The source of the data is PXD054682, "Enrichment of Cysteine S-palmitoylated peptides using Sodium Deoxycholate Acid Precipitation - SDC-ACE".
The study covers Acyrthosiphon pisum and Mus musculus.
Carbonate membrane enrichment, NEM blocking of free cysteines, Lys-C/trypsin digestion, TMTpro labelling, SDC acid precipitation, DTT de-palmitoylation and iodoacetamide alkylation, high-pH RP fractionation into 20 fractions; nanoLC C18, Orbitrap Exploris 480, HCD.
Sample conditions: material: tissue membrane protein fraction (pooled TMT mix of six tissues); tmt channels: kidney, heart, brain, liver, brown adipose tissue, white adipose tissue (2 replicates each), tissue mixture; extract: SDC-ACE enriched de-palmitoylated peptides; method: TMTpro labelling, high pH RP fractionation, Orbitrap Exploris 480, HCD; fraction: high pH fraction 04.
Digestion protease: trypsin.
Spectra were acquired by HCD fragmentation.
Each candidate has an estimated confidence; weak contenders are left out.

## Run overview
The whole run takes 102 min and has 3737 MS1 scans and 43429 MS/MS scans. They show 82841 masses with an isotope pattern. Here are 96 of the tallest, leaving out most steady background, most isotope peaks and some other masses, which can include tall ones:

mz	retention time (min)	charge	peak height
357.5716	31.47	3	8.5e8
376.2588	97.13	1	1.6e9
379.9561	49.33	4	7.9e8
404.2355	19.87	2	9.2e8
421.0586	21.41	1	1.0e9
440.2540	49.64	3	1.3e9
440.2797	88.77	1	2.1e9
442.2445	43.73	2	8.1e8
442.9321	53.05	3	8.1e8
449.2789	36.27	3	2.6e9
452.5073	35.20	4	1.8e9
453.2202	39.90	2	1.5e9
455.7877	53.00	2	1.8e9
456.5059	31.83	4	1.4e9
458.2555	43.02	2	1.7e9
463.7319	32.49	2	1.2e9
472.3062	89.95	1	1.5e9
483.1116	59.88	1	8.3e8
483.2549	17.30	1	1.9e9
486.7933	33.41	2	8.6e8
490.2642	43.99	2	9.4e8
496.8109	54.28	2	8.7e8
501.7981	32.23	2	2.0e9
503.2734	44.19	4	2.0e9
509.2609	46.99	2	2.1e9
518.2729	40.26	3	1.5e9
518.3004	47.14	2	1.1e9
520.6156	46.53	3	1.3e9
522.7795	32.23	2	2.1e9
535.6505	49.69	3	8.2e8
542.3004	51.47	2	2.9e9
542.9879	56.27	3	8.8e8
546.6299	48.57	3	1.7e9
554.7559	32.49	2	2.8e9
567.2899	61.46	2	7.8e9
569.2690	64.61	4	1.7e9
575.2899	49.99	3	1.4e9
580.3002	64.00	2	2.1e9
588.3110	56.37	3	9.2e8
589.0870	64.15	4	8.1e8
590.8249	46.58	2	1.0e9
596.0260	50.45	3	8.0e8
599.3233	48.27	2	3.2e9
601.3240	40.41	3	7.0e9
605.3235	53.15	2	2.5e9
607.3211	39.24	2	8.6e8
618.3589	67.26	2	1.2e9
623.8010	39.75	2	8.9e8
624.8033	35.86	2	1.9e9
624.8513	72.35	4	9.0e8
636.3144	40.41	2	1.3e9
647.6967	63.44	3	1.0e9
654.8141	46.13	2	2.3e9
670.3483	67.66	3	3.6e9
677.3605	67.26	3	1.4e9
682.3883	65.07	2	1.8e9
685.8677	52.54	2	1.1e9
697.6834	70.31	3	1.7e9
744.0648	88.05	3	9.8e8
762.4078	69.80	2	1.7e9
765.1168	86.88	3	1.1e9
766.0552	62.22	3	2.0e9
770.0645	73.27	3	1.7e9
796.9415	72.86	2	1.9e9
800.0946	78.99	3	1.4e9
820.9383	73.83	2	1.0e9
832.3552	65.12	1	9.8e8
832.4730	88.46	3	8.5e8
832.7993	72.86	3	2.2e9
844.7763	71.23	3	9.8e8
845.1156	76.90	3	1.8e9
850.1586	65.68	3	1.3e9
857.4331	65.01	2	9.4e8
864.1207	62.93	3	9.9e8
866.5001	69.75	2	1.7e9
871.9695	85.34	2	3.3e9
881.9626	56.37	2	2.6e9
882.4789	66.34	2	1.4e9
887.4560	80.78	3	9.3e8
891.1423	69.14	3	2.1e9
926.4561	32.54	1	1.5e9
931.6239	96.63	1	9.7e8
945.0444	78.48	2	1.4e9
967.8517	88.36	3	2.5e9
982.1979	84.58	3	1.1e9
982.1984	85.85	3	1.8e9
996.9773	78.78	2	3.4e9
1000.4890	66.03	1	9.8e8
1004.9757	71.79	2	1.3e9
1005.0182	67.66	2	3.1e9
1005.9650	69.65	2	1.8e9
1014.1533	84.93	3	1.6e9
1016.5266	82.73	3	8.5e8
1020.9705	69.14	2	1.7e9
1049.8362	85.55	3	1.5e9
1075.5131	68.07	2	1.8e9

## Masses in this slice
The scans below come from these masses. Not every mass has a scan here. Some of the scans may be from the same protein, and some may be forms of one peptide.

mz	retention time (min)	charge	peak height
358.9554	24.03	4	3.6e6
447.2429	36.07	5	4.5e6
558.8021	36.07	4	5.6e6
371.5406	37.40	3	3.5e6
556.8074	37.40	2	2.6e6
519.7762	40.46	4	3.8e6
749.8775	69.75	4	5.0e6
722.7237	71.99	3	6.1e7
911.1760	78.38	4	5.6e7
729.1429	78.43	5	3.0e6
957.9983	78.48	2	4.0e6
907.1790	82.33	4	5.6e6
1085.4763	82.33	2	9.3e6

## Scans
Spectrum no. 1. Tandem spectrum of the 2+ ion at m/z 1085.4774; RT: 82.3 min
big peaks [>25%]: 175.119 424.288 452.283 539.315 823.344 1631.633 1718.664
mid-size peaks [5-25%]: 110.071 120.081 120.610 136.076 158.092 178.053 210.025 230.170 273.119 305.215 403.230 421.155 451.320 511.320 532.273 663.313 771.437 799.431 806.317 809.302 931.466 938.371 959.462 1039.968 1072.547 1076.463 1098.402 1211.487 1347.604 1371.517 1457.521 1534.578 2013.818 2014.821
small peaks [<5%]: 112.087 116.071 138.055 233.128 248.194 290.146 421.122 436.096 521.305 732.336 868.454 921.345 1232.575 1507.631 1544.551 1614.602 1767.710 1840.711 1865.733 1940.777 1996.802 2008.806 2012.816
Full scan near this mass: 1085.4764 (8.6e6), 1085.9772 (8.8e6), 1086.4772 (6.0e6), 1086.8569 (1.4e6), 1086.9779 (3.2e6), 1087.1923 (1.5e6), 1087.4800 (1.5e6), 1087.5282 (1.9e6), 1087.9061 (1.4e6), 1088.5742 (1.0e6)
Explained peaks: Imm-R-NH3 = 112.09; Imm-F = 120.08; Imm-Y = 136.08; y1-NH3 = 158.09; y1 = 175.12; y2-NH3 = 273.12; y2 = 290.15; cleaved tag = 305.22; y3 = 403.23; internal-C[+57.0215]ME = 421.12; internal-PYC[+57.0215] = 421.16; a1 = 424.29; internal-C[+57.0215]DC[+57.0215] = 436.10; b1 = 452.28; a2 = 511.32; b2-H2O = 521.31; y4 = 532.27; b2 = 539.32; y5 = 663.31; a4 = 771.44; b4 = 799.43; y6-NH3 = 806.32; internal-PYC[+57.0215]LC[+57.0215]D = 809.30; y6 = 823.34; y7-NH3 = 921.35; a5 = 931.47; y7 = 938.37; b5 = 959.46; b6 = 1072.55; precursor-H2O^2+ = 1076.46; y8 = 1098.40; y9 = 1211.49; b7 = 1232.58; b8 = 1347.60; y10 = 1371.52; b9 = 1507.63; y11 = 1534.58; y12-NH3 = 1614.60; y12 = 1631.63; y13 = 1718.66; b11 = 1767.71
Match: [+304.2071]-FSPYC[+57.0215]LC[+57.0215]DC[+57.0215]MELDR
Estimated probability: 0.99
Could also be: nothing close

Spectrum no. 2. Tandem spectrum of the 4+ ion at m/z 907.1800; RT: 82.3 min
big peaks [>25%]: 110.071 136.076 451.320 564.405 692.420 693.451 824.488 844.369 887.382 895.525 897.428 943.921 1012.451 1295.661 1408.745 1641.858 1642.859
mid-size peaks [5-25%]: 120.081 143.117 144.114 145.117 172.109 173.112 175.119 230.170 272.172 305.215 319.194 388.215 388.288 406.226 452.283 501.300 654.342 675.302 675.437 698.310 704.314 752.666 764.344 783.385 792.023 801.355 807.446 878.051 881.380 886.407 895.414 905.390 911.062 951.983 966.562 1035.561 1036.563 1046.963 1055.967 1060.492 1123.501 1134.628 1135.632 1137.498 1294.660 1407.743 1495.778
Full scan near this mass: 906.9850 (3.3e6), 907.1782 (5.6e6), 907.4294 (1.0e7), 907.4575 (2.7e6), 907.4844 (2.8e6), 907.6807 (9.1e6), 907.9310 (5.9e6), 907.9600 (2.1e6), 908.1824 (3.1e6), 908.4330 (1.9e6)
Explained peaks: Imm-H = 110.07; Imm-F = 120.08; Imm-Y = 136.08; cleaved tag = 305.22; y1 = 451.32; b1 = 452.28; y2 = 564.41; b3 = 654.34; b14^3+ = 675.30; y3-H2O = 675.44; y3 = 693.45; b15^3+ = 704.31; b4 = 783.39; b17^3+ = 801.36; y4 = 824.49; b18^3+ = 844.37; b12^2+ = 886.41; b19^3+ = 887.38; y5 = 895.53; b6 = 897.43; b20^3+ = 911.06; b13^2+ = 943.92; y6 = 966.56; b14^2+ = 1012.45; b15-H2O^2+ = 1046.96; b15^2+ = 1055.97; b7 = 1060.49; b16^2+ = 1137.50
Match: [+304.2071]-FSDEGGYTC[+57.0215]FFRDHSYQEEAAMELK[+304.2071]
Estimated probability: 0.99
Could also be: nothing close

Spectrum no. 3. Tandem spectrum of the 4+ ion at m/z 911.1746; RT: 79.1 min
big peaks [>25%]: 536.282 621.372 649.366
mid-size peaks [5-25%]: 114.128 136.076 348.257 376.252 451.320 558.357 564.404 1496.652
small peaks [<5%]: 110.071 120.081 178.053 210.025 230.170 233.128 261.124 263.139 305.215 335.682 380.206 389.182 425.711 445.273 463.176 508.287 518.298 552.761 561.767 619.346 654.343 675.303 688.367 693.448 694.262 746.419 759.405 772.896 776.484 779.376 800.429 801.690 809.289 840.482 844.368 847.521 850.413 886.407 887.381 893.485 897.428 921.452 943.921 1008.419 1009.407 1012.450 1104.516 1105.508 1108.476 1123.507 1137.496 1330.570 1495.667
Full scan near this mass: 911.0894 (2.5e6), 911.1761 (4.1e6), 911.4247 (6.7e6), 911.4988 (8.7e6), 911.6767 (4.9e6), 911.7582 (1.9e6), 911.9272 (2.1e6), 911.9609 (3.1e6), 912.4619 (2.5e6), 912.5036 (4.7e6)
Relative to scan 2, this peptide measures about 15.98 Da heavier. The peaks in common include that scan's b14^2+, b14^3+, b16^2+, b18^3+, b19^3+, y1, y2 and y3. Moved by the same mass: that scan's y4 to 840.48.
Explained peaks: Imm-H = 110.07; Imm-F = 120.08; Imm-Y = 136.08; cleaved tag = 305.22; y1 = 451.32; y2 = 564.40; b3 = 654.34; b14^3+ = 675.30; y3 = 693.45; y4-CH4SO = 776.48; y4 = 840.48; b18^3+ = 844.37; y5-CH4SO = 847.52; b12^2+ = 886.41; b19^3+ = 887.38; b6 = 897.43; b13^2+ = 943.92; b14^2+ = 1012.45; b16^2+ = 1137.50; b19^2+ = 1330.57
Match: [+304.2071]-FSDEGGYTC[+57.0215]FFRDHSYQEEAAM[+15.9949]ELK[+304.2071]
Estimated probability: 0.90
Could also be: nothing close

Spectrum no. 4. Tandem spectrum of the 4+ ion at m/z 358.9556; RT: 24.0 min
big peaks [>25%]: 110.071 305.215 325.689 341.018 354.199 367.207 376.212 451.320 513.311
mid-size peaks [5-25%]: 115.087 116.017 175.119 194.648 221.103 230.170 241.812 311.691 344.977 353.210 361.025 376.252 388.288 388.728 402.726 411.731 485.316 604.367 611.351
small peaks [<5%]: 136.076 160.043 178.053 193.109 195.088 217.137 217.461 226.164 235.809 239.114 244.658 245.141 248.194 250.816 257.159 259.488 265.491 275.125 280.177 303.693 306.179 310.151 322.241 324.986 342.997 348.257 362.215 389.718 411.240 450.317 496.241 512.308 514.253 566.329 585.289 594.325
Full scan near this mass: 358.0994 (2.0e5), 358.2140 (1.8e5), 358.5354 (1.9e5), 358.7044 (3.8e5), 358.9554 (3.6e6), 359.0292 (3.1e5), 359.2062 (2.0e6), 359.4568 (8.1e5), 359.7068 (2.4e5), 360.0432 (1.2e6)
Explained peaks: Imm-H = 110.07; b3^3+ = 217.46; internal-HT-H2O = 221.10; y1^2+ = 226.16; internal-HT = 239.11; b2^2+ = 257.16; internal-HH = 275.13; cleaved tag = 305.22; y2^2+ = 306.18; internal-HTA = 310.15; b3^2+ = 325.69; a1 = 348.26; b4-H2O^2+ = 367.21; b4^2+ = 376.21; b1 = 376.25; b5-H2O^2+ = 402.73; b5^2+ = 411.73; y1 = 451.32; a2 = 485.32; b2 = 513.31; y2-NH3 = 594.33; y2 = 611.35
Match: [+304.2071]-AHHTAC[+57.0215]K[+304.2071]
Estimated probability: 0.95
Could also be: nothing close

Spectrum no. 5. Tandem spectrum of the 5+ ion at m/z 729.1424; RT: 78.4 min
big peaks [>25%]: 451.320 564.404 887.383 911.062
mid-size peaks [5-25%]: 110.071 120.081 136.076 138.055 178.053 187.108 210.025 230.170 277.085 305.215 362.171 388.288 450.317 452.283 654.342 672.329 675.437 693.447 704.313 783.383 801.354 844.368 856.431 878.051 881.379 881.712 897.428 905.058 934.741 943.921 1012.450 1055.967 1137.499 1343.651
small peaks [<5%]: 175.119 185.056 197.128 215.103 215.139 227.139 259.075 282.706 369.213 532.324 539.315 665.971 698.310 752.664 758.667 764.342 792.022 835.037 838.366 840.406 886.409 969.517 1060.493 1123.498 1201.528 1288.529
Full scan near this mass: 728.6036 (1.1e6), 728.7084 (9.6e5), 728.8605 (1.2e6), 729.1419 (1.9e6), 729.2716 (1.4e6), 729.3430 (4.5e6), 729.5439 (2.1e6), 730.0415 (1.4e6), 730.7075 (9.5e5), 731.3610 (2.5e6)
The same neutral mass as scan 3, at another charge. The peaks in common include scan 3's b13^2+, b14^2+, b16^2+, b18^3+, b19^3+, y1, y2 and y3.
Explained peaks: Imm-H = 110.07; Imm-F = 120.08; Imm-Y = 136.08; internal-M[+15.9949]E-H2O = 259.08; internal-M[+15.9949]E = 277.09; y2^2+ = 282.71; cleaved tag = 305.22; y1 = 451.32; b1 = 452.28; b2 = 539.32; y2 = 564.40; b3 = 654.34; y3-H2O = 675.44; y3 = 693.45; b15^3+ = 704.31; b16^3+ = 758.67; b4 = 783.38; b17^3+ = 801.35; b5 = 840.41; b18^3+ = 844.37; b12^2+ = 886.41; b19^3+ = 887.38; b6 = 897.43; b20^3+ = 911.06; b21^3+ = 934.74; b13^2+ = 943.92; b14^2+ = 1012.45; b15^2+ = 1055.97; b7 = 1060.49; b16^2+ = 1137.50; b17^2+ = 1201.53
Match: [+304.2071]-FSDEGGYTC[+57.0215]FFRDHSYQEEAAM[+15.9949]ELK[+304.2071]
Estimated probability: 0.99
Could also be: nothing close

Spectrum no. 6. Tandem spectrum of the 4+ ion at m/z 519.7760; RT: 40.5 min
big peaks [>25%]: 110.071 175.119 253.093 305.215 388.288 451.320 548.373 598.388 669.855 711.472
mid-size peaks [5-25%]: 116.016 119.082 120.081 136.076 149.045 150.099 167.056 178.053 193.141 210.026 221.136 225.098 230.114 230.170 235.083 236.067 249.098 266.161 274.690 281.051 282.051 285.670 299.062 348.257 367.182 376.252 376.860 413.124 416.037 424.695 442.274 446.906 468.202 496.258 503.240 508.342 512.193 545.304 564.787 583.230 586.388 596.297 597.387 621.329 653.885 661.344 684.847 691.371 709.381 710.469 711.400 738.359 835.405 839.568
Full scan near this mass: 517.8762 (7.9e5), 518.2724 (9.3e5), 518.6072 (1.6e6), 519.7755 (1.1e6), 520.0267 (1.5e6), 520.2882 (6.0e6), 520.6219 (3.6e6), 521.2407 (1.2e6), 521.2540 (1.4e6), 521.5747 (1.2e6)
Explained peaks: Imm-H = 110.07; Imm-Y = 136.08; b2 = 230.11; y2^2+ = 274.69; cleaved tag = 305.22; y1 = 451.32; y2 = 548.37; b8^2+ = 684.85; y3-NH3 = 691.37; internal-YDK[+304.2071] = 711.40
Match: TQQHYYDK[+304.2071]C[+57.0215]PK[+304.2071]
Estimated probability: 0.35
Could also be: nothing close

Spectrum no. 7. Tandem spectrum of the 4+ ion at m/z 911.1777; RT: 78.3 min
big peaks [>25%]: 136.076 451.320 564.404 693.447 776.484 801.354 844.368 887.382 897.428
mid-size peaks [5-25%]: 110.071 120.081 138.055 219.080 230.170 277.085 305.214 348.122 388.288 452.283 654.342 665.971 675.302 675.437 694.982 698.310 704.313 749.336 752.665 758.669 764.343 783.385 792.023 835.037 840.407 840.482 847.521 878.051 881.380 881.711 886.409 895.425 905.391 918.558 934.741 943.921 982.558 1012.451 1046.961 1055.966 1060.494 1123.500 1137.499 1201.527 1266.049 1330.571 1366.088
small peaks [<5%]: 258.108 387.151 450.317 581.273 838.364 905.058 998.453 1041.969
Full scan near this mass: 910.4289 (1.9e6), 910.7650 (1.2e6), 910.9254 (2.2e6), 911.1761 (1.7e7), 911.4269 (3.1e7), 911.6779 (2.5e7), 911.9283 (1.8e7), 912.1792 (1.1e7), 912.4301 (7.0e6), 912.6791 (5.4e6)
The same neutral mass as scan 5, in a different charge state and at about the same time. Recurring here: that scan's b17^2+, b17^3+, b18^3+, b19^3+, b21^3+, y1, y2 and y3.
Explained peaks: Imm-H = 110.07; Imm-F = 120.08; Imm-Y = 136.08; internal-AM[+15.9949] = 219.08; internal-QE = 258.11; internal-M[+15.9949]E = 277.09; cleaved tag = 305.21; internal-AM[+15.9949]E = 348.12; internal-QEE = 387.15; y1 = 451.32; b1 = 452.28; y2 = 564.40; b3 = 654.34; b14^3+ = 675.30; y3-H2O = 675.44; y3 = 693.45; b15^3+ = 704.31; b16^3+ = 758.67; y4-CH4SO = 776.48; b4 = 783.39; b17^3+ = 801.35; b5 = 840.41; y4 = 840.48; b18^3+ = 844.37; y5-CH4SO = 847.52; b12^2+ = 886.41; b19^3+ = 887.38; b6 = 897.43; y6-CH4SO = 918.56; b21^3+ = 934.74; b13^2+ = 943.92; y6 = 982.56; b14^2+ = 1012.45; b15-H2O^2+ = 1046.96; b15^2+ = 1055.97; b7 = 1060.49; b16^2+ = 1137.50; b17^2+ = 1201.53; b18^2+ = 1266.05; b19^2+ = 1330.57; b20^2+ = 1366.09
Match: [+304.2071]-FSDEGGYTC[+57.0215]FFRDHSYQEEAAM[+15.9949]ELK[+304.2071]
Estimated probability: 0.99
Could also be: nothing close

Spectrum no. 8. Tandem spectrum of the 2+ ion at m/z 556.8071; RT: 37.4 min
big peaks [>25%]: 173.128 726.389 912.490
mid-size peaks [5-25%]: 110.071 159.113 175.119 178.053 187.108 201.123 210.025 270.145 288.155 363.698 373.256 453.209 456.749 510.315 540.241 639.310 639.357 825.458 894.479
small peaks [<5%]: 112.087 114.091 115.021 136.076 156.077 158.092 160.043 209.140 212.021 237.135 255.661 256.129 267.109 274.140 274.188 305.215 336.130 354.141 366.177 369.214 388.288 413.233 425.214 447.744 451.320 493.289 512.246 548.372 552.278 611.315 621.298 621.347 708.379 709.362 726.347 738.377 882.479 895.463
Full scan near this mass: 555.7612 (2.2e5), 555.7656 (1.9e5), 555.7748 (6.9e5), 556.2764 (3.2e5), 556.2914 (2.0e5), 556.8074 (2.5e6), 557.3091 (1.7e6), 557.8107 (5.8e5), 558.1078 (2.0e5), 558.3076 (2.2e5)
Explained peaks: Imm-H = 110.07; Imm-R-NH3 = 112.09; y1-NH3 = 158.09; internal-SV-CO = 159.11; a2 = 173.13; y1 = 175.12; internal-SV = 187.11; b2 = 201.12; internal-HV-CO = 209.14; internal-HV = 237.14; internal-SVS-H2O = 256.13; internal-EH = 267.11; b3-H2O = 270.15; internal-SVS = 274.14; y2 = 274.19; b3 = 288.16; internal-SEH-H2O = 336.13; internal-SEH = 354.14; y6^2+ = 363.70; internal-EHV = 366.18; b4-H2O = 369.21; y3 = 373.26; y7^2+ = 413.23; y8-H2O^2+ = 447.74; internal-VSEH = 453.21; y8^2+ = 456.75; y4-NH3 = 493.29; y4 = 510.32; y5-H2O = 621.35; y5 = 639.36; y6-H2O = 708.38; y6-NH3 = 709.36; y6 = 726.39; y7 = 825.46; y8-H2O = 894.48; y8-NH3 = 895.46; y8 = 912.49
Match: SISVSEHVVR
Estimated probability: 0.99
Could also be: nothing close

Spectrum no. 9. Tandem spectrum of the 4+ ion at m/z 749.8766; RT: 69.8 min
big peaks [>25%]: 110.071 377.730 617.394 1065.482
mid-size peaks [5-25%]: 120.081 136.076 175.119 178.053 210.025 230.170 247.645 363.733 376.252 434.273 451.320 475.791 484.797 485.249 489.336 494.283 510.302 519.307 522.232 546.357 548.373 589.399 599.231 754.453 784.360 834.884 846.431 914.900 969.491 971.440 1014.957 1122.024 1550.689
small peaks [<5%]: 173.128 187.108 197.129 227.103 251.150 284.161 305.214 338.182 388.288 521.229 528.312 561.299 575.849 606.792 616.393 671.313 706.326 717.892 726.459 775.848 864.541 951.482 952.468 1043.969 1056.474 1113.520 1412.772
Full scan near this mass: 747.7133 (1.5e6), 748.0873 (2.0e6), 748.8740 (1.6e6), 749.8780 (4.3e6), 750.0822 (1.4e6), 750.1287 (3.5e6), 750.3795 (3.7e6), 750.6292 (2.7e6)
Explained peaks: Imm-H = 110.07; Imm-F = 120.08; Imm-Y = 136.08; y1 = 175.12; internal-PE = 227.10; y3^2+ = 247.65; internal-HL = 251.15; cleaved tag = 305.21; y2 = 338.18; b1 = 376.25; b5^2+ = 377.73; b6^2+ = 434.27; b7-H2O^2+ = 475.79; b7^2+ = 484.80; y7^2+ = 485.25; b2 = 489.34; y3 = 494.28; b8-H2O^2+ = 519.31; b8^2+ = 528.31; b3 = 546.36; b9-H2O^2+ = 575.85; a4 = 589.40; internal-PEEQD = 599.23; y9^2+ = 606.79; b4 = 617.39; y10^2+ = 671.31; y5-NH3 = 706.33; a5 = 726.46; b5 = 754.45; y12-NH3^2+ = 775.85; y12^2+ = 784.36; y13^2+ = 834.88; y14^2+ = 914.90; y7-H2O = 951.48; y7-NH3 = 952.47; y7 = 969.49; y15^2+ = 971.44; y16^2+ = 1014.96; y17-H2O^2+ = 1056.47; y17^2+ = 1065.48; y18-NH3^2+ = 1113.52; y18^2+ = 1122.02; y12-NH3 = 1550.69
Match: [+304.2071]-ALGAHLTSIC[+57.0215]TPEEQDFVNDRYR
Estimated probability: 0.99
Could also be: nothing close

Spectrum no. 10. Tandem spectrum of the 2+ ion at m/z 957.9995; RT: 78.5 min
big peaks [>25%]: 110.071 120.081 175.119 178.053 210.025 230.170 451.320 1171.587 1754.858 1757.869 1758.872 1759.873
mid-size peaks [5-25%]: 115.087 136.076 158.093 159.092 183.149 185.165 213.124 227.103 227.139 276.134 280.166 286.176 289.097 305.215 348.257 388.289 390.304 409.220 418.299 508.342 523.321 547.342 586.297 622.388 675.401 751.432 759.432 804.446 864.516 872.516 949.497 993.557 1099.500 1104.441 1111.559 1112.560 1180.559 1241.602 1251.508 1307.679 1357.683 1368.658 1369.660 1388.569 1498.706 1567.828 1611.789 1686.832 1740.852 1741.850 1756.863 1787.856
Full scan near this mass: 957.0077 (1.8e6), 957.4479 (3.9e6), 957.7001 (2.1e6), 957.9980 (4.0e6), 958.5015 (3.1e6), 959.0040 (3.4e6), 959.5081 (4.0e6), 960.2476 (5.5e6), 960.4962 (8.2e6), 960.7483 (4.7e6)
Explained peaks: Imm-F = 120.08; y1-NH3 = 158.09; y1 = 175.12; cleaved tag = 305.22; a1 = 390.30; y3 = 409.22; b1 = 418.30; b2 = 547.34; b3 = 675.40; b4 = 804.45; y9 = 1111.56; y9 isotope = 1112.56; y11 = 1368.66
Match: [+304.2071]-LEQENC[+57.0215]TLLTSFR
Estimated probability: 0.99
Could also be: nothing close

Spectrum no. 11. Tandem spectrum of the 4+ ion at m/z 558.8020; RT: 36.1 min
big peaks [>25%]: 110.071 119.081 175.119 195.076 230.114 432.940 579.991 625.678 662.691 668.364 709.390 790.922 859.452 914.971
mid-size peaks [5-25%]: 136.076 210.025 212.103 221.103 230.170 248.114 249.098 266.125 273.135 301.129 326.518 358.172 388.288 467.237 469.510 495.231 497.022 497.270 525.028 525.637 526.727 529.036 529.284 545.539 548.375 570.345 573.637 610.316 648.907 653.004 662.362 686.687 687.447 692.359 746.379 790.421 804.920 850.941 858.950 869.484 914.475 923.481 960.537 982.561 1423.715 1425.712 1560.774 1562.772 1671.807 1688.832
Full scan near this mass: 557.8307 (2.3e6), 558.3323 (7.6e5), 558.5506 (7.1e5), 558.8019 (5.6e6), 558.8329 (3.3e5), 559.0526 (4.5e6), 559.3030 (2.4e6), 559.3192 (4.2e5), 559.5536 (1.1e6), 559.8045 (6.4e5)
Explained peaks: Imm-H = 110.07; Imm-Y = 136.08; y1 = 175.12; b2-H2O = 212.10; b2 = 230.11; b3 = 358.17; y5^3+ = 432.94; a4 = 467.24; y9^4+ = 469.51; b4 = 495.23; y7^3+ = 525.64; y8^3+ = 579.99; y9^3+ = 625.68; y5^2+ = 648.91; y10^3+ = 668.36; y3-NH3 = 687.45; y8^2+ = 869.48
Match: TQQHYYDK[+304.2071]C[+57.0215]PK[+304.2071]R
Estimated probability: 0.98
Could also be: nothing close

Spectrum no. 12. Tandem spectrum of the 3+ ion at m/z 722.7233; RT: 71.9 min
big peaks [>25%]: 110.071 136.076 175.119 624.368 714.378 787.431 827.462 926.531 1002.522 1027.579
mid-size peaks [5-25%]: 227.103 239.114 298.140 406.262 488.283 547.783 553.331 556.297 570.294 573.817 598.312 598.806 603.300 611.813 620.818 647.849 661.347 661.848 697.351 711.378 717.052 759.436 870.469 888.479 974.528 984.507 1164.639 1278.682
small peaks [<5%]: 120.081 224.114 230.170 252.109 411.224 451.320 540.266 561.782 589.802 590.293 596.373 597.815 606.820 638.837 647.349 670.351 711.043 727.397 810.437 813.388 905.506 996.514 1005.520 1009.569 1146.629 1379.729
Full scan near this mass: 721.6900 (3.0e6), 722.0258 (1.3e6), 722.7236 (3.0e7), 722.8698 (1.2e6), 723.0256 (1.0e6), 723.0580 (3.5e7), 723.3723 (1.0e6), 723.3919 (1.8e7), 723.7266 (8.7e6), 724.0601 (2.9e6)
Explained peaks: Imm-H = 110.07; Imm-F = 120.08; Imm-Y = 136.08; y1 = 175.12; internal-NH-CO = 224.11; internal-PE = 227.10; internal-HT = 239.11; internal-NH = 252.11; internal-PEA = 298.14; b1 = 406.26; internal-LPEA = 411.22; y4 = 488.28; internal-PEALE = 540.27; b2 = 553.33; b7-NH3^2+ = 561.78; b7^2+ = 570.29; y10-H2O^2+ = 573.82; a3 = 596.37; b8-H2O^2+ = 611.81; b8^2+ = 620.82; b3 = 624.37; b9-H2O^2+ = 661.35; b9-H2O^2+ isotope = 661.85; b9^2+ = 670.35; y6-NH3 = 697.35; y6 = 714.38; precursor-NH3^3+ = 717.05; a4 = 759.44; b4 = 787.43; y7-NH3 = 810.44; y7 = 827.46; b5-H2O = 870.47; b5 = 888.48; y8 = 926.53; a6 = 974.53; b6-H2O = 984.51; b6 = 1002.52; y9-H2O = 1009.57; y9 = 1027.58; y10-H2O = 1146.63; y10 = 1164.64; y11 = 1278.68; y12 = 1379.73
Match: [+304.2071]-TFAYTNHTVLPEALER
Estimated probability: 0.99
Could also be: nothing close

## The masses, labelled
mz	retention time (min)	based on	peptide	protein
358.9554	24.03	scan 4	[+304.2071]-AHHTAC[+57.0215]K[+304.2071]	Pacsin2
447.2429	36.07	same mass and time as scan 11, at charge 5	TQQHYYDK[+304.2071]C[+57.0215]PK[+304.2071]R	Pygl
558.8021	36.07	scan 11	TQQHYYDK[+304.2071]C[+57.0215]PK[+304.2071]R	Pygl
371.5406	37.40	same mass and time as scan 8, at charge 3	SISVSEHVVR	Tsc2
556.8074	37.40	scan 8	SISVSEHVVR	Tsc2
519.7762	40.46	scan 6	TQQHYYDK[+304.2071]C[+57.0215]PK[+304.2071] (only a guess)	Pygl, if the peptide is right
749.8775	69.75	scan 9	[+304.2071]-ALGAHLTSIC[+57.0215]TPEEQDFVNDRYR	Bcan
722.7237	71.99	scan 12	[+304.2071]-TFAYTNHTVLPEALER	Pygl
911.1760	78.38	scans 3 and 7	[+304.2071]-FSDEGGYTC[+57.0215]FFRDHSYQEEAAM[+15.9949]ELK[+304.2071]	Mog
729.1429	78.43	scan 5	[+304.2071]-FSDEGGYTC[+57.0215]FFRDHSYQEEAAM[+15.9949]ELK[+304.2071]	Mog
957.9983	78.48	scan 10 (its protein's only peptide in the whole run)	[+304.2071]-LEQENC[+57.0215]TLLTSFR	Wdfy2 (rests on one peptide)
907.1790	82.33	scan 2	[+304.2071]-FSDEGGYTC[+57.0215]FFRDHSYQEEAAMELK[+304.2071]	Mog
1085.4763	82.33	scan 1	[+304.2071]-FSPYC[+57.0215]LC[+57.0215]DC[+57.0215]MELDR	Tsc2

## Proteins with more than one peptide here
- Scans 1 and 8: 2 peptides of Tuberin (Tsc2, Q61037). These scans cover residues 640-653 and 979-988 of its 1814 residues.
- Scans 11 and 12: 2 peptides of Glycogen phosphorylase, liver form (Pygl, Q9ET01). These scans cover residues 71-82 and 372-387 of its 850 residues. Scan 6 may belong here too.